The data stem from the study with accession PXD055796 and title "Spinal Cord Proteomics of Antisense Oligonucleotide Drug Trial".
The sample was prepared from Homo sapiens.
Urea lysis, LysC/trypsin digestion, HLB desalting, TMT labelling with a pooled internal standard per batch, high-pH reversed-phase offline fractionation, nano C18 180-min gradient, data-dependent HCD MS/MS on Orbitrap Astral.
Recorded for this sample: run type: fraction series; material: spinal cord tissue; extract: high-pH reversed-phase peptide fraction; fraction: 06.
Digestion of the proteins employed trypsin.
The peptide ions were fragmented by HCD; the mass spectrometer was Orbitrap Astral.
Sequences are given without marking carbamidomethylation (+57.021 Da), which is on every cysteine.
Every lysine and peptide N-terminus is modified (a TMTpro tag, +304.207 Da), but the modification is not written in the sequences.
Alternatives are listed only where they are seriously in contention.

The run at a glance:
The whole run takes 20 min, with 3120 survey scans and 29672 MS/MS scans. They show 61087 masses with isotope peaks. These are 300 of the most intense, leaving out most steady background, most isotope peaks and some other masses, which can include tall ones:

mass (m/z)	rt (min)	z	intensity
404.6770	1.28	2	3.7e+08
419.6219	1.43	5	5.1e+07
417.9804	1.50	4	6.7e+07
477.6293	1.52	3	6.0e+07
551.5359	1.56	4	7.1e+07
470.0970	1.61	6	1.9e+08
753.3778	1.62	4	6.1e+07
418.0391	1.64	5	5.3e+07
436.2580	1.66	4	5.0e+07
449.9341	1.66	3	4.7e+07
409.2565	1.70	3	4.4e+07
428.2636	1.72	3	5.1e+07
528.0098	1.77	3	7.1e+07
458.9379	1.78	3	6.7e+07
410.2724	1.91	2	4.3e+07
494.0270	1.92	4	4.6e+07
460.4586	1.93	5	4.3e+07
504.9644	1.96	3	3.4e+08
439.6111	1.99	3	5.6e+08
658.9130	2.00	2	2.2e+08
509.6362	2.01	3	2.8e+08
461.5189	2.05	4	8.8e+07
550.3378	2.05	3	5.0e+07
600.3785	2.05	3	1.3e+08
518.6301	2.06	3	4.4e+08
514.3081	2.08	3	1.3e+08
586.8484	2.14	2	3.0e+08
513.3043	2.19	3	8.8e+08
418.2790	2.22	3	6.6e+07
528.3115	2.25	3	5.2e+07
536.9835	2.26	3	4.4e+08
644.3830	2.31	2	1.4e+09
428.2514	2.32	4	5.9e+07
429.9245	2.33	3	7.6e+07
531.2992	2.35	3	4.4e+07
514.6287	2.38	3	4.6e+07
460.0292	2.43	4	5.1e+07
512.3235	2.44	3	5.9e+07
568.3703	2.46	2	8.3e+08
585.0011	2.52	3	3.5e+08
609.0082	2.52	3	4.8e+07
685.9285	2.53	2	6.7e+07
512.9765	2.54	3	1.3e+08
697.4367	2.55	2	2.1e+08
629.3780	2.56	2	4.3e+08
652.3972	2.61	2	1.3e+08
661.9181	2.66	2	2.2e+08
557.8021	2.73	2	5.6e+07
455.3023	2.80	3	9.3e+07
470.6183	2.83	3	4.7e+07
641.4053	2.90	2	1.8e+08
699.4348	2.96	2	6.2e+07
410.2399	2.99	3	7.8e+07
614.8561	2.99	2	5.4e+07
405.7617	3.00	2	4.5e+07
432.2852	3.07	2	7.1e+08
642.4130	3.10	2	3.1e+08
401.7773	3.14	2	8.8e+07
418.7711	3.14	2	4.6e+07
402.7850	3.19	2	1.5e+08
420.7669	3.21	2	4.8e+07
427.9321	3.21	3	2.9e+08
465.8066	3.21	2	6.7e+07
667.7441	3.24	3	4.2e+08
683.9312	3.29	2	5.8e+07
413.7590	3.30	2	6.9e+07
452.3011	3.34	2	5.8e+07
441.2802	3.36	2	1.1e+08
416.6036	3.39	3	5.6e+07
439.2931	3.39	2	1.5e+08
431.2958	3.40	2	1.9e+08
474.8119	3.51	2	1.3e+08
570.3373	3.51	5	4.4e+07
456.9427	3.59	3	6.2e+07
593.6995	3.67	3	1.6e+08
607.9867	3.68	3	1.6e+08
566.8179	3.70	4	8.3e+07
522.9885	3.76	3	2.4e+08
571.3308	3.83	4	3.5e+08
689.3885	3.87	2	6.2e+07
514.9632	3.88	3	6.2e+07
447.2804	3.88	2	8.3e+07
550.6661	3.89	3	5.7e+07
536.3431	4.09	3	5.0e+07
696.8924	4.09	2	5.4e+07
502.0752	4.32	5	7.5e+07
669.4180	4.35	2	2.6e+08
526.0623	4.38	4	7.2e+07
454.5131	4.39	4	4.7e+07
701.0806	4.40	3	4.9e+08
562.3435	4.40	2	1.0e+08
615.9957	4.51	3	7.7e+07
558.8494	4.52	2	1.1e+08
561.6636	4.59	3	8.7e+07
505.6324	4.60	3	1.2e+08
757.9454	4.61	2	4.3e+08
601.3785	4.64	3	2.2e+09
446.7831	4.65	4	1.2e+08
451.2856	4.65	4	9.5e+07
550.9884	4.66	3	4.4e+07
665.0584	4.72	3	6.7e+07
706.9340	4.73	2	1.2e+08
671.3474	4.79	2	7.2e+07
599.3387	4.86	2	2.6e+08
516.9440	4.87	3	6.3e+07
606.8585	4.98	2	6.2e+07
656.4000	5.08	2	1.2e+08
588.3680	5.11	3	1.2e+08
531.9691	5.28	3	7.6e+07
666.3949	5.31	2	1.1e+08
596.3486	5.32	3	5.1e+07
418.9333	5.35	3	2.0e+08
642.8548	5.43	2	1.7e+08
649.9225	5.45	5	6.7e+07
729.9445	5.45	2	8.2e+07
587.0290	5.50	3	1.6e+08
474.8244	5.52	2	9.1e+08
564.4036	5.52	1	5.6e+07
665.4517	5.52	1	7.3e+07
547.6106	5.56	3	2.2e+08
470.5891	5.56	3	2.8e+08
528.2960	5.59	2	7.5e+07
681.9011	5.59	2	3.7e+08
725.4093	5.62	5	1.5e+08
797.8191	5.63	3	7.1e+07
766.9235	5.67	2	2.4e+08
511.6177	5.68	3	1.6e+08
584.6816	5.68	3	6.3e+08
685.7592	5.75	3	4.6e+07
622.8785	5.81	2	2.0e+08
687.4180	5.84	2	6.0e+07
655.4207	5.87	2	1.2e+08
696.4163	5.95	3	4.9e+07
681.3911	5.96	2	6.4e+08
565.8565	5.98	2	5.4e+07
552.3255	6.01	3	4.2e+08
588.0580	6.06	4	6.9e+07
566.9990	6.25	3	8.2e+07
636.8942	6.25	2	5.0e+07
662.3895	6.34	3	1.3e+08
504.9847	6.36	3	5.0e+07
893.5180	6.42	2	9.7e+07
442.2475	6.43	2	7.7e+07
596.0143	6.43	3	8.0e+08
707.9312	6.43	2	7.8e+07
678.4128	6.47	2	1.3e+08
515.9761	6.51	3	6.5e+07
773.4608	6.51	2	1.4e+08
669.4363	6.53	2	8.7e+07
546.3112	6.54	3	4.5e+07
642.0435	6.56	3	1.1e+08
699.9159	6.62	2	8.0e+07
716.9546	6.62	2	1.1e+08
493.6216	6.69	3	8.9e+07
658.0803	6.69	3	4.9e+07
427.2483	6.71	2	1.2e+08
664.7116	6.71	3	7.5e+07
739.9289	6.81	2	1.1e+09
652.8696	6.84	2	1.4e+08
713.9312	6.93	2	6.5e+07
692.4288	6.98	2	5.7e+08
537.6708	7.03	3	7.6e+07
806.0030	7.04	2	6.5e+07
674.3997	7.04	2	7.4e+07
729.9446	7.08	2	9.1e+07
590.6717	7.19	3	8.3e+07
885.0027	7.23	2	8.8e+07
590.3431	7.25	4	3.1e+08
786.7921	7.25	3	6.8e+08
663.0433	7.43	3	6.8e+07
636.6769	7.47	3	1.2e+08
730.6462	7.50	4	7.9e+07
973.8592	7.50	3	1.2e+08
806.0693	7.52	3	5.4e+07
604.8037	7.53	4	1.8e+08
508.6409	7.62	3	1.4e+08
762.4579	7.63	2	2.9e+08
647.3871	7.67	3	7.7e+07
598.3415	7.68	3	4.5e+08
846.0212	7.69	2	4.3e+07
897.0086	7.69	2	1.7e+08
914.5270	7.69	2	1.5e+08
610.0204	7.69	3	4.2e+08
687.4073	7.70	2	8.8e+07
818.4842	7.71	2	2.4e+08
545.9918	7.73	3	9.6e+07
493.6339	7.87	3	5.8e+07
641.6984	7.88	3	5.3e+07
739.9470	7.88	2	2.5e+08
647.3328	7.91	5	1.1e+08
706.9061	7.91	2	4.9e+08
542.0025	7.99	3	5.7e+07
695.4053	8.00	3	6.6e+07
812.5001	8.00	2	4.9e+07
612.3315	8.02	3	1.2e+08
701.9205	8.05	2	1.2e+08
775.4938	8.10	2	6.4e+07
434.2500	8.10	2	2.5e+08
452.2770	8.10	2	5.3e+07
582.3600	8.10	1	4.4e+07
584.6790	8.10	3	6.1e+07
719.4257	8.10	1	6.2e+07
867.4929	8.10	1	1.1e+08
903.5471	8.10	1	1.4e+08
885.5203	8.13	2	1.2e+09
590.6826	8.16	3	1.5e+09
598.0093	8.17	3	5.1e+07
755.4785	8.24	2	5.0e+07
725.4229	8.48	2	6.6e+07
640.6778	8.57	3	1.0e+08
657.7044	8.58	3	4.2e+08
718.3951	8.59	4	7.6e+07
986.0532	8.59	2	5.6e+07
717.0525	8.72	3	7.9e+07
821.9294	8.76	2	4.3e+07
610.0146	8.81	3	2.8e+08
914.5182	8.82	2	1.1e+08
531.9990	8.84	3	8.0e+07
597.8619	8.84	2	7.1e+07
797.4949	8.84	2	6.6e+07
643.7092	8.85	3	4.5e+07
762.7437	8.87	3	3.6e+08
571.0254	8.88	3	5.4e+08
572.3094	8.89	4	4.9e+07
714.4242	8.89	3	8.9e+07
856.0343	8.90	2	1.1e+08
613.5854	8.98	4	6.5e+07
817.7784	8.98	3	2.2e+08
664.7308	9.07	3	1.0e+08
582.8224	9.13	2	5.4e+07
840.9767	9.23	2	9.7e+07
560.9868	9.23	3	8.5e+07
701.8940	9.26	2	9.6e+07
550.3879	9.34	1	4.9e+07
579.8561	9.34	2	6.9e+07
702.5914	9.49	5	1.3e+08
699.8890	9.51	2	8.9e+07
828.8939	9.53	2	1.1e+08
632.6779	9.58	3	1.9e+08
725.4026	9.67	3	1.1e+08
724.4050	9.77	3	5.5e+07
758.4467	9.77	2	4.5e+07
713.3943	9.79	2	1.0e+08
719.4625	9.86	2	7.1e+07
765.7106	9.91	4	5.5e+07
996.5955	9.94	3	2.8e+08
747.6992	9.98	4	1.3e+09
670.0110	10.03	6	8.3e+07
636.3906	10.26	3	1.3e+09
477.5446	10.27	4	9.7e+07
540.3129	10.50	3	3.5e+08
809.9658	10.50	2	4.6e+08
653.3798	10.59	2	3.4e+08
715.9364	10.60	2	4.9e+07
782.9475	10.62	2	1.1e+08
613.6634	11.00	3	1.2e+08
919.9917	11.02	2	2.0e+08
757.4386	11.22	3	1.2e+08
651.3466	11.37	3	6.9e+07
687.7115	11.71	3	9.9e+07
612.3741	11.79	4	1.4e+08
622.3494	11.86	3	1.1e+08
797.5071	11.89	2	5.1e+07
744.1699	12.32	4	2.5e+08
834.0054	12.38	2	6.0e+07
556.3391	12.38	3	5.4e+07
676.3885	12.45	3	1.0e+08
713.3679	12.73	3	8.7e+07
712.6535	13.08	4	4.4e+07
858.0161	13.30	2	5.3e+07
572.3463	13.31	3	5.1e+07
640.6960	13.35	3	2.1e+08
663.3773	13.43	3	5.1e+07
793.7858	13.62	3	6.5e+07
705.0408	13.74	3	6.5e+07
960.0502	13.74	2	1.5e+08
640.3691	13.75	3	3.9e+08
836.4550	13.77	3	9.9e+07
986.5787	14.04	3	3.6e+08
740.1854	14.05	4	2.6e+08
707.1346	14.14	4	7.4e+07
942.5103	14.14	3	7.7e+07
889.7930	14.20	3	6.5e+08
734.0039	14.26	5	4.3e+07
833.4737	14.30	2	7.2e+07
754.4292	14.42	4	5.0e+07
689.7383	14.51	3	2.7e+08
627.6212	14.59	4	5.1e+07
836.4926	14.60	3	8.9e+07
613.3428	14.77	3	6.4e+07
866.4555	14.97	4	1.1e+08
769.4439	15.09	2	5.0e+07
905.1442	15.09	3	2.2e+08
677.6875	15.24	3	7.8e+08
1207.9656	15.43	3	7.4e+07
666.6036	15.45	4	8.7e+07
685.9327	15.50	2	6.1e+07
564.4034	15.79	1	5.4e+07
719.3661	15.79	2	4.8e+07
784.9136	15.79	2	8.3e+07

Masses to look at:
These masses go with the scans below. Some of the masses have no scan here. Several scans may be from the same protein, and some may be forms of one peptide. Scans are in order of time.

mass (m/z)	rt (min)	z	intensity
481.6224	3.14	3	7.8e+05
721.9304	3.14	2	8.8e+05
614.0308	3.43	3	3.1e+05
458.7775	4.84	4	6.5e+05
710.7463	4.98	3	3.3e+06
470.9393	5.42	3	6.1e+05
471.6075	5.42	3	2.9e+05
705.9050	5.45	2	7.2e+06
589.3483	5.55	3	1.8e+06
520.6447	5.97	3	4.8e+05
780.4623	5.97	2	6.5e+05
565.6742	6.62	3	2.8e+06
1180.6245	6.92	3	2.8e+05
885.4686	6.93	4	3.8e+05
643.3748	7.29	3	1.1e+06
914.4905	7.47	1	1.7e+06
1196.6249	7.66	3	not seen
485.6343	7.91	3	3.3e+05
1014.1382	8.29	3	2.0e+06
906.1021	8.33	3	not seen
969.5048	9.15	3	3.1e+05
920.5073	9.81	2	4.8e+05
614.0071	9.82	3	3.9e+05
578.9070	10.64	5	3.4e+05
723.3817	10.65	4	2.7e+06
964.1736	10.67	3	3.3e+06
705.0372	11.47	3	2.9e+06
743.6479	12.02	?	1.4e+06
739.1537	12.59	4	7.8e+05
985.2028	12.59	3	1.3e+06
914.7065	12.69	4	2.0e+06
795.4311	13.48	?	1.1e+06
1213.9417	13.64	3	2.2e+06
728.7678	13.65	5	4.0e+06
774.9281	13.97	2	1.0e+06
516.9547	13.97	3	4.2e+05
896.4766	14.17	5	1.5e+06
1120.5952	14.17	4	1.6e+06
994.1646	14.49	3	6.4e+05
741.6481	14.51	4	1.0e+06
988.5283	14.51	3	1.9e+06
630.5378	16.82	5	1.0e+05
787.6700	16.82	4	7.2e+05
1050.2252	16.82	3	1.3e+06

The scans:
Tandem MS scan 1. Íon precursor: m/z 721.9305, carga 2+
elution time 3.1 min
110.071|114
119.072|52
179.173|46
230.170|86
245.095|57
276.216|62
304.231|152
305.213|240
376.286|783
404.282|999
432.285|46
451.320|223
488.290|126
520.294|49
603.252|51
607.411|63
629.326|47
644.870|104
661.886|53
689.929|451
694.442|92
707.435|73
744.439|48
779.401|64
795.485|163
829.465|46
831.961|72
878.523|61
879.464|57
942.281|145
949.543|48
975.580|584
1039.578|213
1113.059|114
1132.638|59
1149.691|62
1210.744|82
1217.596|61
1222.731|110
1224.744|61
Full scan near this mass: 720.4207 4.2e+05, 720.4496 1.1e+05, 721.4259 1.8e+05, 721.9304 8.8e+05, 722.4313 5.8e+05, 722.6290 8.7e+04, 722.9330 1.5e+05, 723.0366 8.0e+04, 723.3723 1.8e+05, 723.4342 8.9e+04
Annotated peaks:
451.320: y(1)
607.411: y(3)
694.442: y(4)
795.485: y(5)
1039.578: y(7)
520.294: y(7)^2
404.282: b(1)
878.523: y(6)-CH4SO
975.580: y(7)-CH4SO
376.286: a(1)
689.929: p-CH4SO^2
245.095: int. PM(+15.99)
305.213: whole tag
Suggested sequence: VPM(+15.99)TSGVK [98%]

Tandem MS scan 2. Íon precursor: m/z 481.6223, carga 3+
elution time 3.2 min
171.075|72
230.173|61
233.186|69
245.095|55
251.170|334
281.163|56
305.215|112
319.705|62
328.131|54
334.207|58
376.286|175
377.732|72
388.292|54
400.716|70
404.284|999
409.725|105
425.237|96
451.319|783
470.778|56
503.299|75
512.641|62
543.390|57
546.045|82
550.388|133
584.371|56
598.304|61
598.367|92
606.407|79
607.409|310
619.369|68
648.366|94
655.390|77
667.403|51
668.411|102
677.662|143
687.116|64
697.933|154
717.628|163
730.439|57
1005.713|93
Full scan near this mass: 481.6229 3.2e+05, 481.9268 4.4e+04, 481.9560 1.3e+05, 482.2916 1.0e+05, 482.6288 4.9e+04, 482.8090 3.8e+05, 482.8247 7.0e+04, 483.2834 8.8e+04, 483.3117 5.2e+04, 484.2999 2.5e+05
The same neutral mass as scan 1, at another charge and at about the same time. Recurring here: scan 1's b(1), y(1) and y(3).
Annotated peaks:
451.319: y(1)
550.388: y(2)
607.409: y(3)
404.284: b(1)
648.366: b(3)
584.371: b(3)-CH4SO
376.286: a(1)
245.095: int. PM(+15.99)
305.215: whole tag
Suggested sequence: VPM(+15.99)TSGVK [98%]

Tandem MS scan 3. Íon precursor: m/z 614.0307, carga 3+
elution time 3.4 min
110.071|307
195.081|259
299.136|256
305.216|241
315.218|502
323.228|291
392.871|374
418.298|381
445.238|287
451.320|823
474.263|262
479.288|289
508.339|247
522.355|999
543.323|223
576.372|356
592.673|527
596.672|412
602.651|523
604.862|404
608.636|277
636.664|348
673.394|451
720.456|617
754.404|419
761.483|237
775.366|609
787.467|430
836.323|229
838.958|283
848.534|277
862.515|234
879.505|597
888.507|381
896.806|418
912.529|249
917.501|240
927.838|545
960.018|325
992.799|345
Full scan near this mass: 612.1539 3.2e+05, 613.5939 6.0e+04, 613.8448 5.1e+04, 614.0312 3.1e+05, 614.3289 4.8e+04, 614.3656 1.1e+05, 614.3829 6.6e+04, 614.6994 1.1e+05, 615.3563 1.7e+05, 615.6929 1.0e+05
Annotated peaks:
451.320: y(1)
522.355: y(2)
720.456: y(4)
418.298: b(1)
576.372: b(3)
305.216: whole tag
Suggested sequence: LASARTTN(+0.98)PTAK [20%]; LASAR(+0.98)TTNPTAK [10%]; another sequence or form [70%]
Too few site-determining ions to place the modification firmly.

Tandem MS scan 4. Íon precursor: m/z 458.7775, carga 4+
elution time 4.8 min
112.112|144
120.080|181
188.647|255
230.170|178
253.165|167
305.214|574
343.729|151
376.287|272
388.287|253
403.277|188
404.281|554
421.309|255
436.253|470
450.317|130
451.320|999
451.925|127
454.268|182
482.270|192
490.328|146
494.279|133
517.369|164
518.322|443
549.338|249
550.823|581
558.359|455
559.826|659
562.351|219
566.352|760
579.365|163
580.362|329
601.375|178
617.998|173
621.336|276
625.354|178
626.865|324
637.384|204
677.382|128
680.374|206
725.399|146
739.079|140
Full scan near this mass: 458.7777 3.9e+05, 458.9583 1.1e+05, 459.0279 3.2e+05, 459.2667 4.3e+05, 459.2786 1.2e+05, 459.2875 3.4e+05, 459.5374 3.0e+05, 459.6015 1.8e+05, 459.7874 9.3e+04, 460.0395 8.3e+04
Annotated peaks:
451.320: y(1)
580.362: y(2)
637.384: y(3)
494.279: y(6)^2
550.823: y(7)^2
404.281: b(1)
518.322: b(2)
626.865: b(9)^2
562.351: y(2)-H2O
376.287: a(1)
490.328: a(2)
305.214: whole tag
Suggested sequence: VNTLIRPD(-18.01)GEK [55%]; VNT(-18.01)LIRPDGEK [30%]; another sequence or form [15%]
Too few site-determining ions to place the modification firmly.

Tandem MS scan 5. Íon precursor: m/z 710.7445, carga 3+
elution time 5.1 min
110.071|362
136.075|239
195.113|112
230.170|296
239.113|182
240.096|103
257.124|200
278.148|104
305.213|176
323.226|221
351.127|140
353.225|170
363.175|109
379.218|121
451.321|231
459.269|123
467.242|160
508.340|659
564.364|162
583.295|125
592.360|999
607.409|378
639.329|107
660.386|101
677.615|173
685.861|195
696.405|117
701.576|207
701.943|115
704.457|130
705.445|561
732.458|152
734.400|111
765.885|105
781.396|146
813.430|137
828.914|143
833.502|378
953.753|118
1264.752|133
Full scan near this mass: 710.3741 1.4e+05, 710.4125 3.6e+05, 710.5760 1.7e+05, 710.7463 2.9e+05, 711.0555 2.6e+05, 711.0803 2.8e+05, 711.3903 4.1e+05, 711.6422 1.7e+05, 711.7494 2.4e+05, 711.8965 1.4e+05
Annotated peaks:
451.321: y(1)
508.340: y(2)
607.409: y(3)
592.360: b(3)
705.445: b(4)
833.502: b(5)
564.364: a(3)
257.124: int. QQ
136.075: imm Y
305.213: whole tag
Suggested sequence: STVLQQQYN(+0.98)RVGK [55%]; STVLQQQ(+0.98)YNRVGK [20%]; STVLQQ(+0.98)QYNRVGK [15%]

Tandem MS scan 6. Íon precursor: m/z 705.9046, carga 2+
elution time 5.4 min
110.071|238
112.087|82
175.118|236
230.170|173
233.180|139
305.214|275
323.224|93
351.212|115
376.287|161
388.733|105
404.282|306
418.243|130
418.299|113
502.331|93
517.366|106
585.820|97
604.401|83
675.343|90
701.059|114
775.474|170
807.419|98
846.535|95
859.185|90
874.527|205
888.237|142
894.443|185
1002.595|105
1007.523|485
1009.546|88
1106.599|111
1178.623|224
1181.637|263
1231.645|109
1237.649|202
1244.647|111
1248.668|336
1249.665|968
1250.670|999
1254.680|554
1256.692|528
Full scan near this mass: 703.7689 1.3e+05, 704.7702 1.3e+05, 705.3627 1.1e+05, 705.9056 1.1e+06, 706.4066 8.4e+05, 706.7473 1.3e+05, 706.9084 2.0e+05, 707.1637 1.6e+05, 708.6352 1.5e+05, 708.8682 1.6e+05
Annotated peaks:
175.118: y(1)
807.419: y(7)
894.443: y(8)
1007.523: y(9)
404.282: b(1)
517.366: b(2)
604.401: b(3)
775.474: b(5)
874.527: b(6)
1002.595: b(7)
376.287: a(1)
846.535: a(6)
112.087: imm R-NH3
305.214: whole tag
Suggested sequence: VLSNGVQFSR [99%]

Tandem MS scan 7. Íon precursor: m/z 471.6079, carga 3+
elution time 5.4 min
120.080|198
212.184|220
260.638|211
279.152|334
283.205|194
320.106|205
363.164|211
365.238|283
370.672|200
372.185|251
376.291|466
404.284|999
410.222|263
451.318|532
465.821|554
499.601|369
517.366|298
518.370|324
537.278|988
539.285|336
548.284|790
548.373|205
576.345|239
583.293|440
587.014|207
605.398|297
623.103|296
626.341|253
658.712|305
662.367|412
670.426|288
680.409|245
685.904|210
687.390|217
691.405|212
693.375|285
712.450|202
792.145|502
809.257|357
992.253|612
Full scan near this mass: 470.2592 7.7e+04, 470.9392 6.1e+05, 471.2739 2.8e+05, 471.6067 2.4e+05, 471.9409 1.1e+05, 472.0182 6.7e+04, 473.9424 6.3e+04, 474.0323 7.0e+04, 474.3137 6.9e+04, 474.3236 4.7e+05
Annotated peaks:
537.278: y(4)
693.375: y(6)
404.284: b(1)
517.366: b(2)
376.291: a(1)
363.164: int. QFS
372.185: int. LSNG
120.080: imm F
518.370: b(2) iso1
Suggested sequence: VLSNGVQFSR at M+2 [55%]; another sequence or form [45%]

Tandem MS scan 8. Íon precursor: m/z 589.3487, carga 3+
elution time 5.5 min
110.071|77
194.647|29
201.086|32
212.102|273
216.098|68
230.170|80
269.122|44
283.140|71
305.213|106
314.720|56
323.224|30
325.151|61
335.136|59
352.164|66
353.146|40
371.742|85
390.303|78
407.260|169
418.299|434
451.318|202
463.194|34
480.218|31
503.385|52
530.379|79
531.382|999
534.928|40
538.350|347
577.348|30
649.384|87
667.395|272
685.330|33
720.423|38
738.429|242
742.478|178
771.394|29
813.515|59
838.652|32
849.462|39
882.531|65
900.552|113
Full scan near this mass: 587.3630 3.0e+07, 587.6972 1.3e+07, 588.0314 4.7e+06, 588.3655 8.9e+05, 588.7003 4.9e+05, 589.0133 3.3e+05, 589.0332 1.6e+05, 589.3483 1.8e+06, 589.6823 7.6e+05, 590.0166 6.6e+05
Annotated peaks:
451.318: y(1)
418.299: b(1)
531.382: b(2)
742.478: b(5)
900.552: b(7)
720.423: y(4)-NH3
849.462: y(5)-NH3
882.531: b(7)-H2O
390.303: a(1)
503.385: a(2)
201.086: int. AE
212.102: int. PGG
216.098: int. GSA
305.213: whole tag
Suggested sequence: ILPGGSAEQTGK [85%]; another sequence or form [15%]

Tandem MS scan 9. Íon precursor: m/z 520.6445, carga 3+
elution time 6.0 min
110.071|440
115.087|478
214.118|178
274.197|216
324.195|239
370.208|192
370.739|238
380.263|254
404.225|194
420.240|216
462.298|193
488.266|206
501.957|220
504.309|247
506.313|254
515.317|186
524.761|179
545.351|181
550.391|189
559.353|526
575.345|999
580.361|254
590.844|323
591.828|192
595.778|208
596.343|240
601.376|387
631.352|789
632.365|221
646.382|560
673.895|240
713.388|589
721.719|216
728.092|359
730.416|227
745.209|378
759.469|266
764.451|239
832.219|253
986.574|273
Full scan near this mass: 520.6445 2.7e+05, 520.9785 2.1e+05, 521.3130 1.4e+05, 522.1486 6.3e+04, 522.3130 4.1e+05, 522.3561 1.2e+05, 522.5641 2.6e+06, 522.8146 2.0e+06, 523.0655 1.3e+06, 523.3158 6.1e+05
Annotated peaks:
404.225: y(4)
631.352: y(6)
730.416: y(7)
504.309: b(2)
575.345: b(3)
646.382: b(4)
759.469: b(5)
713.388: y(7)-NH3
Suggested sequence: AQAALAVNISAAR [99%]

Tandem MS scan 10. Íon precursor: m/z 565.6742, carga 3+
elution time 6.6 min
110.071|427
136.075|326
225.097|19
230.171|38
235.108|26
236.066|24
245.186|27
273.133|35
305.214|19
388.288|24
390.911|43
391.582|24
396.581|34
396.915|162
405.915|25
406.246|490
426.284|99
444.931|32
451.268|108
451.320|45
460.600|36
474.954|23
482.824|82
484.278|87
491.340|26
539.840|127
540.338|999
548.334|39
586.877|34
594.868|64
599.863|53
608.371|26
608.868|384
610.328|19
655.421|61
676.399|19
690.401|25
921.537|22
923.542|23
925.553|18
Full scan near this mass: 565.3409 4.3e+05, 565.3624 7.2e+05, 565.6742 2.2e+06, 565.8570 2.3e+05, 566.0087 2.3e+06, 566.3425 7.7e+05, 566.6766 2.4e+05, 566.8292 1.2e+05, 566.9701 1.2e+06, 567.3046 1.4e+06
Annotated peaks:
245.186: y(2)
426.284: b(2)^2
482.824: b(3)^2
540.338: b(4)^2
608.868: b(5)^2
690.401: b(6)^2
599.863: b(5)-H2O^2
235.108: int. YA
110.071: imm H
136.075: imm Y
305.214: whole tag
Suggested sequence: NKLDHYAII [98%]

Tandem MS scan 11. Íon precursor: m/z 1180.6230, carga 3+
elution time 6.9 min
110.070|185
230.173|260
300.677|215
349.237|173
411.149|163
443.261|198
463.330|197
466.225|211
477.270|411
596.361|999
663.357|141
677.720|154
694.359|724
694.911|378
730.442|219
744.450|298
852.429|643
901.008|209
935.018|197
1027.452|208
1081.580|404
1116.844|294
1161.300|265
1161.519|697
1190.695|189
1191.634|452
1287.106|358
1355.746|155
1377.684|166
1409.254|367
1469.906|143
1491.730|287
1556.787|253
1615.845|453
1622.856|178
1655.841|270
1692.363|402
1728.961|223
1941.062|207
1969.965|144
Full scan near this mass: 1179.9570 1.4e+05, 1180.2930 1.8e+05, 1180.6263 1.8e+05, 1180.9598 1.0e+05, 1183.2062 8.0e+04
Annotated peaks:
694.359: y(6)
852.429: y(8)
1190.695: b(6)
694.911: b(8)^2
744.450: b(9)^2
1081.580: b(14)^2
Suggested sequence: ANGNPKPTVQWM(+15.99)VNGEPLQSAPPNPNR at M+2 [35%]; ANGNPKPTVQWM(+15.99)VNGEPLQ(+0.98)SAPPNPNR at M+1 [15%]; another sequence or form [50%]
Either deamidation, or the instrument picked a heavier isotope.

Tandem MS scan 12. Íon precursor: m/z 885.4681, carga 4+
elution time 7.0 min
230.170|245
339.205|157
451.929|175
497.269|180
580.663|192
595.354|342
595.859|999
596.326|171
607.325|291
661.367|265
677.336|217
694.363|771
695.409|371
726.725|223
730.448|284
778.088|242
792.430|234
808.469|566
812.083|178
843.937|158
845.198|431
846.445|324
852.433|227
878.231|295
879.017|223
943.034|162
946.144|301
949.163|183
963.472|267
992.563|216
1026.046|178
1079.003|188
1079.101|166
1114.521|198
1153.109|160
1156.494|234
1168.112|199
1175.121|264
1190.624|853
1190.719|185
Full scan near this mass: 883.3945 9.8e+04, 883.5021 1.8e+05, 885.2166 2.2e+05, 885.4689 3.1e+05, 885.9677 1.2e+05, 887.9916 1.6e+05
Annotated peaks:
694.363: y(6)
852.433: y(8)
1190.624: y(11)
661.367: b(4)
1190.719: b(6)
595.859: b(6)^2
808.469: b(10)^2
677.336: y(6)-NH3
963.472: y(9)-NH3
339.205: int. PLQ
497.269: int. PLQSA
Suggested sequence: ANGNPKPTVQWM(+15.99)VNGEPLQSAPPNPNR at M+1 [45%]; ANGNPKPTVQWM(+15.99)VN(+0.98)GEPLQSAPPNPNR [10%]; ANGNPKPTVQW(+15.99)MVNGEPLQSAPPNPNR at M+1 [5%]; another sequence or form [40%]

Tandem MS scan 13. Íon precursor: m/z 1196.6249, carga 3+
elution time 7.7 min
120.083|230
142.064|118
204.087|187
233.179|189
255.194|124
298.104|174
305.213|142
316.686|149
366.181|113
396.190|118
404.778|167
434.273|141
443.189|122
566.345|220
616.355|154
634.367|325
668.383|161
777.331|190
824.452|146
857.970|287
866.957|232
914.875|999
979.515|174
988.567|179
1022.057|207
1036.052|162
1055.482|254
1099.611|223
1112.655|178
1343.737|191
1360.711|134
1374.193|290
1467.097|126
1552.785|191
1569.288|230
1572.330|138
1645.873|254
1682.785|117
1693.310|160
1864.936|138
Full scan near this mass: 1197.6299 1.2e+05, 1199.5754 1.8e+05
Annotated peaks:
566.345: y(2)
404.778: b(2)^2
634.367: b(6)^2
1645.873: b(9)
866.957: b(10)^2
979.515: b(12)^2
1036.052: b(13)^2
1374.193: b(19)^2
1569.288: b(22)^2
824.452: y(4)-NH3
443.189: int. AQEN
120.083: imm F
305.213: whole tag
Suggested sequence: AKPTCTTYNSPQLSAQENFQFDK [90%]

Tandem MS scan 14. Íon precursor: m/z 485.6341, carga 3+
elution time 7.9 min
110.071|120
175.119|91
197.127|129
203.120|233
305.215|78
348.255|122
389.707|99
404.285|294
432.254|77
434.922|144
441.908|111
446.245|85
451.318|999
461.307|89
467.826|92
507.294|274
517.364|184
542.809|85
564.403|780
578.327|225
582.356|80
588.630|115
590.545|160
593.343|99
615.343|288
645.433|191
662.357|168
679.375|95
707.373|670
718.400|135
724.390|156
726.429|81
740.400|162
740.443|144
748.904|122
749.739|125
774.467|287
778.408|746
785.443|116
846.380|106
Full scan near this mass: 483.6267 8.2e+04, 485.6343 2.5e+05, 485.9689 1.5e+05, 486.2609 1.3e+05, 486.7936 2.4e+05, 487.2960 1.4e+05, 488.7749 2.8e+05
Annotated peaks:
451.318: y(1)
564.403: y(2)
507.294: b(2)
578.327: b(3)
707.373: b(4)
778.408: b(5)
348.255: a(1)
679.375: a(4)
305.215: whole tag
Suggested sequence: AMAEALIK [99%]

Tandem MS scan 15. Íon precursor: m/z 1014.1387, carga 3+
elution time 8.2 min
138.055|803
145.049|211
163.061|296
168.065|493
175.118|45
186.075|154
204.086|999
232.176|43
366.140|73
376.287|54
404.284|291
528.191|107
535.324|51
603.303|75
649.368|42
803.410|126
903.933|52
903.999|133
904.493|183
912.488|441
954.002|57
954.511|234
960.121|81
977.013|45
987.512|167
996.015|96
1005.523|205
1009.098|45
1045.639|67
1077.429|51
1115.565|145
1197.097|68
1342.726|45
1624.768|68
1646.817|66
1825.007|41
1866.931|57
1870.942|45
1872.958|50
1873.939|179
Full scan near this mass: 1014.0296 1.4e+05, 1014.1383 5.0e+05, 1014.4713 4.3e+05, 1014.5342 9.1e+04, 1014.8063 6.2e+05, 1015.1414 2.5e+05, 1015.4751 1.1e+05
Annotated peaks:
175.118: y(1)
603.303: y(4)
803.410: y(6)
404.284: b(1)
535.324: b(2)
649.368: b(3)
376.287: a(1)
138.055: ox HexNAc fragment
168.065: ox HexNAc-2H2O
186.075: ox HexNAc-H2O
204.086: ox HexNAc
366.140: ox HexHexNAc
528.191: ox Hex2HexNAc
912.488: Y0^2
1115.565: Y2^2
Suggested sequence: VMN(+1216.42)STAISLQWNR [90%]

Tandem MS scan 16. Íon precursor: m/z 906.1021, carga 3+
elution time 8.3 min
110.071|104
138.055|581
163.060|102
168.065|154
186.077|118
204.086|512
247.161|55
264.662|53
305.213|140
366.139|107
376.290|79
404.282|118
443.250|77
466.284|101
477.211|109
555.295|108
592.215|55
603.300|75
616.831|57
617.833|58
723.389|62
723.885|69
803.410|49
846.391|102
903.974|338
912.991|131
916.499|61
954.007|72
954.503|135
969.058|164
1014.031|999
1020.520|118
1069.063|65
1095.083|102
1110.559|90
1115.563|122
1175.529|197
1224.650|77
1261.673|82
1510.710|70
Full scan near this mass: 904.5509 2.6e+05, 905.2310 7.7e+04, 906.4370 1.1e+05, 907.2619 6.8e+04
Annotated peaks:
603.300: y(4)
803.410: y(6)
916.499: y(7)
404.282: b(1)
376.290: a(1)
138.055: ox HexNAc fragment
168.065: ox HexNAc-2H2O
186.077: ox HexNAc-H2O
204.086: ox HexNAc
366.139: ox HexHexNAc
1014.031: Y1^2
1115.563: Y2^2
305.213: whole tag
Suggested sequence: VMN(+892.32)STAISLQWNR [90%]

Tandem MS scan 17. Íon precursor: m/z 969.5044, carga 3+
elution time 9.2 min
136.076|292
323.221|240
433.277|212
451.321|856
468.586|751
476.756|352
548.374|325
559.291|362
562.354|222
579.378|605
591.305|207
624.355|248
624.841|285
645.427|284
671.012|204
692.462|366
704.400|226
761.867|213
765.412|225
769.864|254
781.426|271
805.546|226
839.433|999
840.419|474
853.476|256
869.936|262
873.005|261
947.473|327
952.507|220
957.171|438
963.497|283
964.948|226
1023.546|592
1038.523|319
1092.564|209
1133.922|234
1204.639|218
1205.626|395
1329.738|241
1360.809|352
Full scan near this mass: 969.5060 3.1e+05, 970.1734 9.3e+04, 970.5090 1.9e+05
Annotated peaks:
451.321: y(1)
579.378: y(2)
692.462: y(3)
805.546: y(4)
433.277: b(1)
839.433: b(5)
952.507: b(6)
1023.546: b(7)
562.354: y(2)-NH3
1092.564: b(8)-H2O
963.497: p-H2O^3
136.076: imm Y
Suggested sequence: QGEYGLASICNGGGGASAM(+15.99)LIQK [90%]

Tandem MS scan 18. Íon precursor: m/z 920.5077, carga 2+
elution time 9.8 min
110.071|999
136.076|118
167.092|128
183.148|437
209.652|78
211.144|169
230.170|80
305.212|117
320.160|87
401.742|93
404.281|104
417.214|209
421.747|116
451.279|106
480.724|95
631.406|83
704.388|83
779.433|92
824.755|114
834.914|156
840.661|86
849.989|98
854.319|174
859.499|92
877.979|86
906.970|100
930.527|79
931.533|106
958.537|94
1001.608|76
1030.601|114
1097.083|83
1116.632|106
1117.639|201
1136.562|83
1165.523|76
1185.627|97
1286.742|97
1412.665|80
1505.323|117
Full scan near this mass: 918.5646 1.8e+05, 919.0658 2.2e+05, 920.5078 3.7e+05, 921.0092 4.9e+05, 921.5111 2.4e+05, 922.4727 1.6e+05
Annotated peaks:
320.160: y(3)
417.214: y(4)
404.281: b(1)
631.406: b(3)
859.499: b(6)
930.527: b(7)
1116.632: b(9)
1286.742: b(11)
110.071: imm H
305.212: whole tag
Suggested sequence: VNINGGAVSLGHPIGM [99%]

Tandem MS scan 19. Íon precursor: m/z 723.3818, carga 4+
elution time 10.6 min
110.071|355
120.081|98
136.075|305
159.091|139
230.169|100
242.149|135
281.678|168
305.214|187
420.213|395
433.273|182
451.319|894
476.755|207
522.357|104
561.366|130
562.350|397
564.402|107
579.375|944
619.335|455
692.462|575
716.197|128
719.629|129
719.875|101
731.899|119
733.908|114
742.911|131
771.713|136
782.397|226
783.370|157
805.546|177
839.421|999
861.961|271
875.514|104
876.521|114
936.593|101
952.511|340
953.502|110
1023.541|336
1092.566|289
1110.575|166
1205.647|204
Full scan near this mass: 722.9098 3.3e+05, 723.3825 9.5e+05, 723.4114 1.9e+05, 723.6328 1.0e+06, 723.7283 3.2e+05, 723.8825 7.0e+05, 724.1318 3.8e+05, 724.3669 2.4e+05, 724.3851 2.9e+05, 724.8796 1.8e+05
Compared with scan 17, the neutral mass is about 15.99 Da lighter. Recurring here: scan 17's b(1), b(5), b(6), b(7), y(1), y(2), y(3) and y(4).
Annotated peaks:
451.319: y(1)
579.375: y(2)
692.462: y(3)
805.546: y(4)
936.593: y(5)
433.273: b(1)
619.335: b(3)
782.397: b(4)
839.421: b(5)
952.511: b(6)
1023.541: b(7)
1110.575: b(8)
561.366: y(2)-H2O
562.350: y(2)-NH3
281.678: y(2)-NH3^2
1092.566: b(8)-H2O
1205.647: b(9)-H2O
242.149: int. IQ
136.075: imm Y
305.214: whole tag
Suggested sequence: QGEYGLASICNGGGGASAMLIQK [99%]

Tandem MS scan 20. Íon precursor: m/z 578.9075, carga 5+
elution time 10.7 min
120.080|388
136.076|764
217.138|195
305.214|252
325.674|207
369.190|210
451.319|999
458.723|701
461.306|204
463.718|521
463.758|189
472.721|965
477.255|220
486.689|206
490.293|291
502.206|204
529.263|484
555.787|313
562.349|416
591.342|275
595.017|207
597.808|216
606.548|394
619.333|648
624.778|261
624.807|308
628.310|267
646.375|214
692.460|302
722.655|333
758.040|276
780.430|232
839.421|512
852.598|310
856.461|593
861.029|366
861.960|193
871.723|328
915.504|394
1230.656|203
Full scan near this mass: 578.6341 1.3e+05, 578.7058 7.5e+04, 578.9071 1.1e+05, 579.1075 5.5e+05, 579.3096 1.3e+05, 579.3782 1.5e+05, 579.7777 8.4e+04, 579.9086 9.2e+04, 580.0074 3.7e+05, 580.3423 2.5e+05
Same neutral mass as scan 19, in a different charge state and at about the same time. The peaks in common include scan 19's b(3), b(5), y(1) and y(3).
Annotated peaks:
451.319: y(1)
692.460: y(3)
490.293: b(2)
619.333: b(3)
839.421: b(5)
562.349: y(2)-NH3
591.342: a(3)
136.076: imm Y
305.214: whole tag
Suggested sequence: QGEYGLASICNGGGGASAMLIQK [60%]; another sequence or form [40%]

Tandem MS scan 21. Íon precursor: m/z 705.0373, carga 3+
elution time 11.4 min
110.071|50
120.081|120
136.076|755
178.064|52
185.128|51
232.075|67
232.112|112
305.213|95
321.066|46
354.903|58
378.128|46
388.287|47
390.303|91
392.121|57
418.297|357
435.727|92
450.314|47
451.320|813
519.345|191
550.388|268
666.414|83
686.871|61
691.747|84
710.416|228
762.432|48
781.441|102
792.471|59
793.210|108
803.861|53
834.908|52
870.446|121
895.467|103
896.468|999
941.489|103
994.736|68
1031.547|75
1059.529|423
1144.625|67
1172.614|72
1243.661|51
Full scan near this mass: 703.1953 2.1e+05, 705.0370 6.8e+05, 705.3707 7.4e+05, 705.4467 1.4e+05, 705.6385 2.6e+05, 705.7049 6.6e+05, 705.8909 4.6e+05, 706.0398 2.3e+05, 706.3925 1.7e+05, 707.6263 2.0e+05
Annotated peaks:
451.320: y(1)
550.388: y(2)
710.416: y(3)
870.446: y(4)
435.727: y(4)^2
941.489: y(5)
418.297: b(1)
519.345: b(2)
666.414: b(3)
781.441: b(4)
896.468: b(5)
1059.529: b(6)
1172.614: b(7)
1243.661: b(8)
390.303: a(1)
1144.625: a(7)
185.128: int. IA
232.075: int. AC
321.066: int. CC
378.128: int. FDD
120.081: imm F
136.076: imm Y
305.213: whole tag
Suggested sequence: ITFDDYIACCVK [99%]

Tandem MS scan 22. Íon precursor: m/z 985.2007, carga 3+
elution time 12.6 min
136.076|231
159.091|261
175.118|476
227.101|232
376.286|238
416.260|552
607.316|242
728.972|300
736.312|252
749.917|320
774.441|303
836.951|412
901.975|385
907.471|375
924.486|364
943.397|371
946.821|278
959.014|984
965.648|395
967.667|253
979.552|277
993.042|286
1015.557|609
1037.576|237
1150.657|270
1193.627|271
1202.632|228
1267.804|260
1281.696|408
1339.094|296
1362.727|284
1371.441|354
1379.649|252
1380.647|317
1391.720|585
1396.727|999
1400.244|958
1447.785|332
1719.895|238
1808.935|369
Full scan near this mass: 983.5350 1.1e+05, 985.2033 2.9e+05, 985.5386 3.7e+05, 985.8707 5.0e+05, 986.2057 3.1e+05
Annotated peaks:
175.118: y(1)
416.260: y(4)
924.486: y(9)
1037.576: y(10)
1150.657: y(11)
1281.696: y(12)
1808.935: y(17)
836.951: b(12)^2
959.014: b(14)^2
1015.557: b(15)^2
1202.632: y(22)-H2O^2
376.286: a(1)
Suggested sequence: VQQELSRPGMLEMLLPGQPEAVAR [90%]

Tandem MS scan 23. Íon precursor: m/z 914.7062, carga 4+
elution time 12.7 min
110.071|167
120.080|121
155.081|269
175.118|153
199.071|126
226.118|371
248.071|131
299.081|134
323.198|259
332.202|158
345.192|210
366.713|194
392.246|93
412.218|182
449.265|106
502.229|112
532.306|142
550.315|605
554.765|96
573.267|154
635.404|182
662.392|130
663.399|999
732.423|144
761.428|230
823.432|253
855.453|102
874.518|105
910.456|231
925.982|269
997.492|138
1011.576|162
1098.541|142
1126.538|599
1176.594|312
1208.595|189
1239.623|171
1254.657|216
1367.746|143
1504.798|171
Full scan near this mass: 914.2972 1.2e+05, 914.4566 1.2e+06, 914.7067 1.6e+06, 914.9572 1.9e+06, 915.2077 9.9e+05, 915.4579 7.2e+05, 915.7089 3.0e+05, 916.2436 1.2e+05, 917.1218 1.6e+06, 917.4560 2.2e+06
Annotated peaks:
175.118: y(1)
1208.595: y(21)^2
392.246: b(1)
449.265: b(2)
550.315: b(3)
663.399: b(4)
823.432: b(5)
910.456: b(6)
997.492: b(7)
1126.538: b(8)
1239.623: b(9)
761.428: y(6)-CH4SO
874.518: y(7)-CH4SO
1011.576: y(8)-CH4SO
1254.657: y(10)-CH4SO
1367.746: y(11)-CH4SO
1504.798: y(12)-CH4SO
1176.594: y(21)-CH4SO^2
532.306: b(3)-H2O
635.404: a(4)
1098.541: a(8)
155.081: int. PG
226.118: int. PGA
248.071: int. CS
502.229: int. PGAFE
573.267: int. PGAFEA
110.071: imm H
120.080: imm F
Suggested sequence: SGTICSSELPGAFEAAGFHLNEHLYNM(+15.99)IIR at M+1 [45%]; SGTICSSELP(+15.99)GAFEAAGFHLNEHLYNMIIR at M+1 [45%]; another sequence or form [10%]
Too few site-determining ions to place the modification firmly.

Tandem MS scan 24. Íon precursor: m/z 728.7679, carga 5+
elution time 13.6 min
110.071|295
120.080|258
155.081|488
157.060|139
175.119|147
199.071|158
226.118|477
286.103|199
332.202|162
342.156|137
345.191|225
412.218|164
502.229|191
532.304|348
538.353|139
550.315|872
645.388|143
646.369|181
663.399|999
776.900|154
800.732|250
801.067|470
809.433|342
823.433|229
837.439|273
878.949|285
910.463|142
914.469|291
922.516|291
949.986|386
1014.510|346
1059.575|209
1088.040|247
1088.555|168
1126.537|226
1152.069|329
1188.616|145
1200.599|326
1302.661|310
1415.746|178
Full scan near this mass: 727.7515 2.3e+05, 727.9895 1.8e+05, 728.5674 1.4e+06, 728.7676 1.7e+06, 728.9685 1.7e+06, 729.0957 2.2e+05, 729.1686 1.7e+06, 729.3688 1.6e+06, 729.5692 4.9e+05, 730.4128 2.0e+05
Annotated peaks:
175.119: y(1)
646.369: y(5)
809.433: y(6)
922.516: y(7)
1059.575: y(8)
1188.616: y(9)
1302.661: y(10)
1415.746: y(11)
776.900: y(12)^2
878.949: y(14)^2
914.469: y(15)^2
949.986: y(16)^2
1014.510: y(17)^2
1088.040: y(18)^2
1152.069: y(20)^2
1200.599: y(21)^2
800.732: y(21)^3
550.315: b(3)
663.399: b(4)
823.433: b(5)
910.463: b(6)
1126.537: b(8)
532.304: b(3)-H2O
645.388: b(4)-H2O
155.081: int. PG
226.118: int. PGA
342.156: int. GFH
502.229: int. PGAFE
110.071: imm H
120.080: imm F
801.067: y(21)^3 iso1
Suggested sequence: SGTICSSELPGAFEAAGFHLNEHLYNMIIR at M+1 [99%]

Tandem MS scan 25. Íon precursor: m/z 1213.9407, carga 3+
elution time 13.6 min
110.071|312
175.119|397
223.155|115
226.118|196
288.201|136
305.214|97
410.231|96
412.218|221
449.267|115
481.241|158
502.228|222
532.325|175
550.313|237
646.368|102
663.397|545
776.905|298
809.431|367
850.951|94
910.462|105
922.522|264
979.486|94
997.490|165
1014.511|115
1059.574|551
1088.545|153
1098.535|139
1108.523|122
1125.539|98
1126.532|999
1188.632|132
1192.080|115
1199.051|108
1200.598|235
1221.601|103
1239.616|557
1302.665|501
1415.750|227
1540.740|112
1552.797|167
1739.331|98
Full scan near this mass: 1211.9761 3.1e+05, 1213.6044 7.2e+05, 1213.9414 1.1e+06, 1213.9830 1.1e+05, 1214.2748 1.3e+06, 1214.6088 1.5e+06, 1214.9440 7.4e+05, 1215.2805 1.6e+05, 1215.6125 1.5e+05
Annotated peaks:
175.119: y(1)
288.201: y(2)
532.325: y(4)
646.368: y(5)
809.431: y(6)
922.522: y(7)
1059.574: y(8)
1188.632: y(9)
1302.665: y(10)
1415.750: y(11)
1552.797: y(12)
776.905: y(12)^2
1014.511: y(17)^2
1200.598: y(21)^2
449.267: b(2)
550.313: b(3)
663.397: b(4)
910.462: b(6)
997.490: b(7)
1126.532: b(8)
1239.616: b(9)
1192.080: y(21)-NH3^2
979.486: b(7)-H2O
1108.523: b(8)-H2O
1221.601: b(9)-H2O
1098.535: a(8)
226.118: int. PGA
502.228: int. PGAFE
110.071: imm H
305.214: whole tag
Suggested sequence: SGTICSSELPGAFEAAGFHLNEHLYNMIIR at M+1 [99%]

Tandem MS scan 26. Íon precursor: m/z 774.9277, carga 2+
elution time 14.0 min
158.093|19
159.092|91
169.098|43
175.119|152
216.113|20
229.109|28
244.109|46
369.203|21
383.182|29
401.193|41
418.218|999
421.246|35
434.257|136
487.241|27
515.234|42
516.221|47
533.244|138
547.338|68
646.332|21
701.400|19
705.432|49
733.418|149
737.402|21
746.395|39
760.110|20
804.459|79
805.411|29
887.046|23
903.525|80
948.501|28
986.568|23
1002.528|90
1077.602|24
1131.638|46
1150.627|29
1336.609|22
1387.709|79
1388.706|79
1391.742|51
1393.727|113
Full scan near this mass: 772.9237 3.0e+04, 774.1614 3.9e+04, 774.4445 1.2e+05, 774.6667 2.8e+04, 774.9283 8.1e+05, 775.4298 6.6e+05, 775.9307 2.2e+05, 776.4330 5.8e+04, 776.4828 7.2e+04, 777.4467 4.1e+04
Annotated peaks:
175.119: y(1)
418.218: y(3)
533.244: y(4)
646.332: y(5)
1002.528: y(8)
434.257: b(1)
547.338: b(2)
733.418: b(3)
804.459: b(4)
903.525: b(5)
1131.638: b(7)
158.093: y(1)-NH3
401.193: y(3)-NH3
515.234: y(4)-H2O
516.221: y(4)-NH3
705.432: a(3)
216.113: int. GW-CO
244.109: int. GW
159.092: imm W
Suggested sequence: ELWAVLN(+0.98)GWR [99%]

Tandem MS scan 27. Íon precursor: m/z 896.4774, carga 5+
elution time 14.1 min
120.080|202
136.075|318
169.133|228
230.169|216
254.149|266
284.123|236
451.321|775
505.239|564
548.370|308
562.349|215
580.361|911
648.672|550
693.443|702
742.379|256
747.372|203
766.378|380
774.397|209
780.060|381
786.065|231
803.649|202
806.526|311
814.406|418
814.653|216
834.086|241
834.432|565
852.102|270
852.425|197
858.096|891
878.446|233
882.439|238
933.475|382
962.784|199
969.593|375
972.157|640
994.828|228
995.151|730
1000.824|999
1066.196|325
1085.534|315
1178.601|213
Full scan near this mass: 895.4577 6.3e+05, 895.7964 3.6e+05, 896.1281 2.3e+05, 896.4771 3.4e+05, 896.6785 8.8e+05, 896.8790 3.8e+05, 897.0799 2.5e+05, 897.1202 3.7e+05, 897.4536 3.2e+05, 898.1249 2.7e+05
Annotated peaks:
451.321: y(1)
580.361: y(2)
693.443: y(3)
806.526: y(4)
969.593: y(5)
505.239: b(6)^2
648.672: b(11)^3
1178.601: b(15)^2
786.065: b(15)^3
834.086: b(17)^3
933.475: b(20)^3
1000.824: b(22)^3
1066.196: b(24)^3
562.349: y(2)-H2O
254.149: int. PVG
136.075: imm Y
Suggested sequence: ESGYMHIQCTKPDTVGSALNDSPVGLAAYILEK at M+1 [90%]

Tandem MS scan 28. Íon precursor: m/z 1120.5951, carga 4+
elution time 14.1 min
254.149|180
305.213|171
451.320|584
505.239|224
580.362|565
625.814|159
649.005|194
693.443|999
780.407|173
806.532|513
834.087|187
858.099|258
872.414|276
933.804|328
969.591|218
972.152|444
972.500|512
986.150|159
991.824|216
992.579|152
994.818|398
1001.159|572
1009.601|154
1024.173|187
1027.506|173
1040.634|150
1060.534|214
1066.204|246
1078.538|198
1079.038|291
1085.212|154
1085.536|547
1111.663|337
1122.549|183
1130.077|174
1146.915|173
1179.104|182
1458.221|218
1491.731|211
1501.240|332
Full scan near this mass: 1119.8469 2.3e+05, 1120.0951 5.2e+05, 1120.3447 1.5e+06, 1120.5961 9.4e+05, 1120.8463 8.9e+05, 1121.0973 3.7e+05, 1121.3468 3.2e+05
Annotated peaks:
451.320: y(1)
580.362: y(2)
693.443: y(3)
806.532: y(4)
969.591: y(5)
1040.634: y(6)
1111.663: y(7)
872.414: b(5)
505.239: b(6)^2
1122.549: b(7)
625.814: b(8)^2
972.500: b(11)^2
1078.538: b(13)^2
834.087: b(17)^3
1066.204: b(24)^3
1085.212: b(25)^3
1491.731: b(22)-H2O^2
254.149: int. PVG
305.213: whole tag
1079.038: b(13)^2 iso1
Suggested sequence: ESGYMHIQCTKPDTVGSALNDSPVGLAAYILEK at M+2 [90%]; ESGYMHIQCTKPDTVGSALN(+0.98)DSPVGLAAYILEK at M+1 [10%]
Either deamidation, or the instrument picked a heavier isotope.

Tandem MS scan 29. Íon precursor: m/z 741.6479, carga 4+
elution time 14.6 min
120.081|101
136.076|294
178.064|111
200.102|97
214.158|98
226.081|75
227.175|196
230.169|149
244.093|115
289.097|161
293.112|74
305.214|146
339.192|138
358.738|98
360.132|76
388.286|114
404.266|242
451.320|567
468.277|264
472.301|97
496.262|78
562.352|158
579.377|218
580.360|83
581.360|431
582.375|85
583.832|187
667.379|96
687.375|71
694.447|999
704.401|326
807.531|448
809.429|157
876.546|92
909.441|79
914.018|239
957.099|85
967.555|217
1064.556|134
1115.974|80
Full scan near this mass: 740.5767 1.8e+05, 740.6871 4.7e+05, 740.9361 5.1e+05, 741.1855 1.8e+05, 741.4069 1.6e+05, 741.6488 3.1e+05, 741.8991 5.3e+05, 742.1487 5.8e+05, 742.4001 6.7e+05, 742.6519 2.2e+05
Annotated peaks:
451.320: y(1)
579.377: y(2)
809.429: y(4)
468.277: b(1)
581.360: b(2)
694.447: b(3)
807.531: b(4)
967.555: b(5)
562.352: y(2)-NH3
339.192: y(3)-NH3^2
200.102: int. QA
226.081: int. EN-H2O
227.175: int. LL
244.093: int. EN
289.097: int. CQ
293.112: int. YE
360.132: int. CQA
136.076: imm Y
305.214: whole tag
Suggested sequence: YLLLCQAQLLVYENEDDQK [90%]

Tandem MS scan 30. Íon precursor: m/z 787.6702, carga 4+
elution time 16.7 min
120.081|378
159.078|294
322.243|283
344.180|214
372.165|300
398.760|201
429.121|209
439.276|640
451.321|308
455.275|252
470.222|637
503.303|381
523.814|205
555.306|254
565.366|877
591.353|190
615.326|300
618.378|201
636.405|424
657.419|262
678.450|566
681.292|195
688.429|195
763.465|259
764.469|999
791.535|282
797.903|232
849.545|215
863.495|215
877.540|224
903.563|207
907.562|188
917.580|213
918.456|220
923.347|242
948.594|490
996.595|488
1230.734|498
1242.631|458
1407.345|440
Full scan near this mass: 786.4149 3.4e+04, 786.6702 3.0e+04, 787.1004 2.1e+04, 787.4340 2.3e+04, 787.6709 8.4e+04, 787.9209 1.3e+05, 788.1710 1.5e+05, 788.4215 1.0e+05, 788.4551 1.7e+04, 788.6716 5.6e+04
Annotated peaks:
451.321: y(1)
678.450: y(3)
791.535: y(4)
565.366: b(2)
636.405: b(3)
764.469: b(4)
877.540: b(5)
948.594: b(6)
1230.734: y(8)-CH4SO
344.180: int. TEL
120.081: imm F
Suggested sequence: LFAQLAGDDMEVSATELM(+15.99)NILNK [65%]; LFAQLAGDDM(+15.99)EVSATELMNILNK [25%]
Too few site-determining ions to place the modification firmly.

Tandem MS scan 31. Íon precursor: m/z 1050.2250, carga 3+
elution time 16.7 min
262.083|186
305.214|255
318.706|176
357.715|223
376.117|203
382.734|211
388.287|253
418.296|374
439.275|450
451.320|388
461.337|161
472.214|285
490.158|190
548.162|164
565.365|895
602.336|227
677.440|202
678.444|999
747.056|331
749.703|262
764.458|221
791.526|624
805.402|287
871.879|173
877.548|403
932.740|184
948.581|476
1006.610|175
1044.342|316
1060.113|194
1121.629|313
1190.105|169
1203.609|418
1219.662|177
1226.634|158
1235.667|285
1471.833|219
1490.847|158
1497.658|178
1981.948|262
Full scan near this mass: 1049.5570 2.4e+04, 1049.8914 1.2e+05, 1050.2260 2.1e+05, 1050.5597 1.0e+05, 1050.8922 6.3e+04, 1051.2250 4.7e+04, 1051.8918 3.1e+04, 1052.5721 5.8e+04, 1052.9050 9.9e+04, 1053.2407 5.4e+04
Annotated peaks:
451.320: y(1)
678.444: y(3)
791.526: y(4)
418.296: b(1)
565.365: b(2)
764.458: b(4)
877.548: b(5)
948.581: b(6)
1235.667: b(9)
1981.948: b(16)-NH3
305.214: whole tag
Suggested sequence: LFAQLAGDDM(+15.99)EVSATELMNILNK at M+1 [45%]; LFAQLAGDDMEVSATELM(+15.99)NILNK at M+1 [40%]
Too few site-determining ions to place the modification firmly.

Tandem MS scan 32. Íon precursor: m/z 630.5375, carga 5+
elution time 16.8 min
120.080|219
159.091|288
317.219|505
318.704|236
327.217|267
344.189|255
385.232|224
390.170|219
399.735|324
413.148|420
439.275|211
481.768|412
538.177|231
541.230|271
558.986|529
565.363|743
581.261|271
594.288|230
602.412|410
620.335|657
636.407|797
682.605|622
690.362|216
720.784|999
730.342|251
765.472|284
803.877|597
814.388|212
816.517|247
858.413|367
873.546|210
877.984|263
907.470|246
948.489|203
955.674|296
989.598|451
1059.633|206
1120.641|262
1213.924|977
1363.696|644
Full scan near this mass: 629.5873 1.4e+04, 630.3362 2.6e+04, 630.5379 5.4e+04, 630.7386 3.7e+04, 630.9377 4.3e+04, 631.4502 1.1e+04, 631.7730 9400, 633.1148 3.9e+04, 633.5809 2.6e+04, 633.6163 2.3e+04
Annotated peaks:
565.363: b(2)
636.407: b(3)
1120.641: b(8)
948.489: y(14)-NH3^2
120.080: imm F
Suggested sequence: LFAQLAGDDMEVSATELM(+15.99)NILNK at M+1 [20%]; LFAQLAGDDM(+15.99)EVSATELMNILNK at M+1 [10%]; another sequence or form [70%]
Too few site-determining ions to place the modification firmly.

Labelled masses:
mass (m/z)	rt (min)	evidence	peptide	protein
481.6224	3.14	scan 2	VPM(+15.99)TSGVK	ATP2A2
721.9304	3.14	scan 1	VPM(+15.99)TSGVK	ATP2A2
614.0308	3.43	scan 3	LASARTTN(+0.98)PTAK (only a guess)	TLN1, if the peptide is right
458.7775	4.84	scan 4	VNTLIRPD(-18.01)GEK (site uncertain)	RPL23A
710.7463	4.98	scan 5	STVLQQQYN(+0.98)RVGK (uncertain)	TLN1
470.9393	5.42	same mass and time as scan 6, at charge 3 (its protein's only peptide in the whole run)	VLSNGVQFSR	GALM (rests on one peptide)
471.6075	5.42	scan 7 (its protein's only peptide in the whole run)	VLSNGVQFSR at M+2 (uncertain)	GALM, if the peptide is right (rests on one peptide)
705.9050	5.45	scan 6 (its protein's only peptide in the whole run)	VLSNGVQFSR	GALM (rests on one peptide)
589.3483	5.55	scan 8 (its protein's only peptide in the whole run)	ILPGGSAEQTGK	PCLO (rests on one peptide)
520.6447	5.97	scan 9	AQAALAVNISAAR	CCT6A
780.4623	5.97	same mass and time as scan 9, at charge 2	AQAALAVNISAAR	CCT6A
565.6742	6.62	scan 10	NKLDHYAII	RPL23A
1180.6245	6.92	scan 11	ANGNPKPTVQWM(+15.99)VNGEPLQSAPPNPNR at M+2 (only a guess)	NFASC, if the peptide is right
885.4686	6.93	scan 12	ANGNPKPTVQWM(+15.99)VNGEPLQSAPPNPNR at M+1 (only a guess)	NFASC, if the peptide is right
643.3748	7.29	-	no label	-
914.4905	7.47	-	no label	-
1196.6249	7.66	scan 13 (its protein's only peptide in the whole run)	AKPTCTTYNSPQLSAQENFQFDK	MEAK7 (rests on one peptide)
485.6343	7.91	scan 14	AMAEALIK	CCT6A
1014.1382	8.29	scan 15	VMN(+1216.42)STAISLQWNR	NFASC
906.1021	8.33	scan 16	VMN(+892.32)STAISLQWNR	NFASC
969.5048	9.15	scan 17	QGEYGLASICNGGGGASAM(+15.99)LIQK	ACAT1
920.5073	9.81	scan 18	VNINGGAVSLGHPIGM	ACAT1
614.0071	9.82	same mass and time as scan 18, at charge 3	VNINGGAVSLGHPIGM	ACAT1
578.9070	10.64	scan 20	QGEYGLASICNGGGGASAMLIQK (uncertain)	ACAT1, if the peptide is right
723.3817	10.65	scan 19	QGEYGLASICNGGGGASAMLIQK	ACAT1
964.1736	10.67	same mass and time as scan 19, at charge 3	QGEYGLASICNGGGGASAMLIQK	ACAT1
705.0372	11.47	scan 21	ITFDDYIACCVK	SRI
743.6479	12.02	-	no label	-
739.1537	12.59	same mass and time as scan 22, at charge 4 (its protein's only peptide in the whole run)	VQQELSRPGMLEMLLPGQPEAVAR	GSS (rests on one peptide)
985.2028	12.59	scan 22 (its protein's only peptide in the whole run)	VQQELSRPGMLEMLLPGQPEAVAR	GSS (rests on one peptide)
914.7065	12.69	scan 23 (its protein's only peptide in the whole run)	SGTICSSELPGAFEAAGFHLNEHLYNM(+15.99)IIR at M+1 (site uncertain)	CAPNS1 (rests on one peptide)
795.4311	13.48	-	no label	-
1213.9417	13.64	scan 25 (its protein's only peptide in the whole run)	SGTICSSELPGAFEAAGFHLNEHLYNMIIR at M+1	CAPNS1 (rests on one peptide)
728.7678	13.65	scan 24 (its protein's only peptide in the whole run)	SGTICSSELPGAFEAAGFHLNEHLYNMIIR at M+1	CAPNS1 (rests on one peptide)
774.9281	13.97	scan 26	ELWAVLN(+0.98)GWR	SRI
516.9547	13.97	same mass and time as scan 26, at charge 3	ELWAVLN(+0.98)GWR	SRI
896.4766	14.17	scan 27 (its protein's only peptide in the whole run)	ESGYMHIQCTKPDTVGSALNDSPVGLAAYILEK at M+1	EPHX1 (rests on one peptide)
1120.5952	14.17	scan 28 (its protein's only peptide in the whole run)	ESGYMHIQCTKPDTVGSALNDSPVGLAAYILEK at M+2	EPHX1 (rests on one peptide)
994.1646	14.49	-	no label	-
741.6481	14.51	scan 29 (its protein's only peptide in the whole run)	YLLLCQAQLLVYENEDDQK	PLEKHO2 (rests on one peptide)
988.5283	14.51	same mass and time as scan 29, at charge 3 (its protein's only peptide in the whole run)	YLLLCQAQLLVYENEDDQK	PLEKHO2 (rests on one peptide)
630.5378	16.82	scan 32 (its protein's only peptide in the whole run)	LFAQLAGDDMEVSATELM(+15.99)NILNK at M+1 (only a guess)	CAPNS1, if the peptide is right (rests on one peptide)
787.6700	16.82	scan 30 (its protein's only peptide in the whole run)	LFAQLAGDDMEVSATELM(+15.99)NILNK (site uncertain)	CAPNS1 (rests on one peptide)
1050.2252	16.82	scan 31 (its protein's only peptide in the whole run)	LFAQLAGDDM(+15.99)EVSATELMNILNK at M+1 (site uncertain)	CAPNS1 (rests on one peptide)

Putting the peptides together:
- Scans 4 and 10: 2 peptides of Large ribosomal subunit protein uL23 (RPL23A, P62750). These scans cover residues 69-77 and 124-134 of its 156 residues.
- Scans 9 and 14: 2 peptides of T-complex protein 1 subunit zeta (CCT6A, P40227). These scans cover residues 16-28 and 417-424 of its 531 residues.
- Scans 17, 18 and 19: 2 peptides of Acetyl-CoA acetyltransferase, mitochondrial (ACAT1, P24752). These scans cover residues 374-389 and 404-426 of its 427 residues. Scan 20 may belong here too.
- Scans 21 and 26: 2 peptides of Sorcin (SRI, P30626). These scans cover residues 97-106 and 154-165 of its 198 residues.
- Scans 23, 24, 25, 30 and 31: 2 peptides of Calpain small subunit 1 (CAPNS1, P04632). These scans cover residues 104-126 and 186-215 of its 268 residues. Scan 32 may belong here too.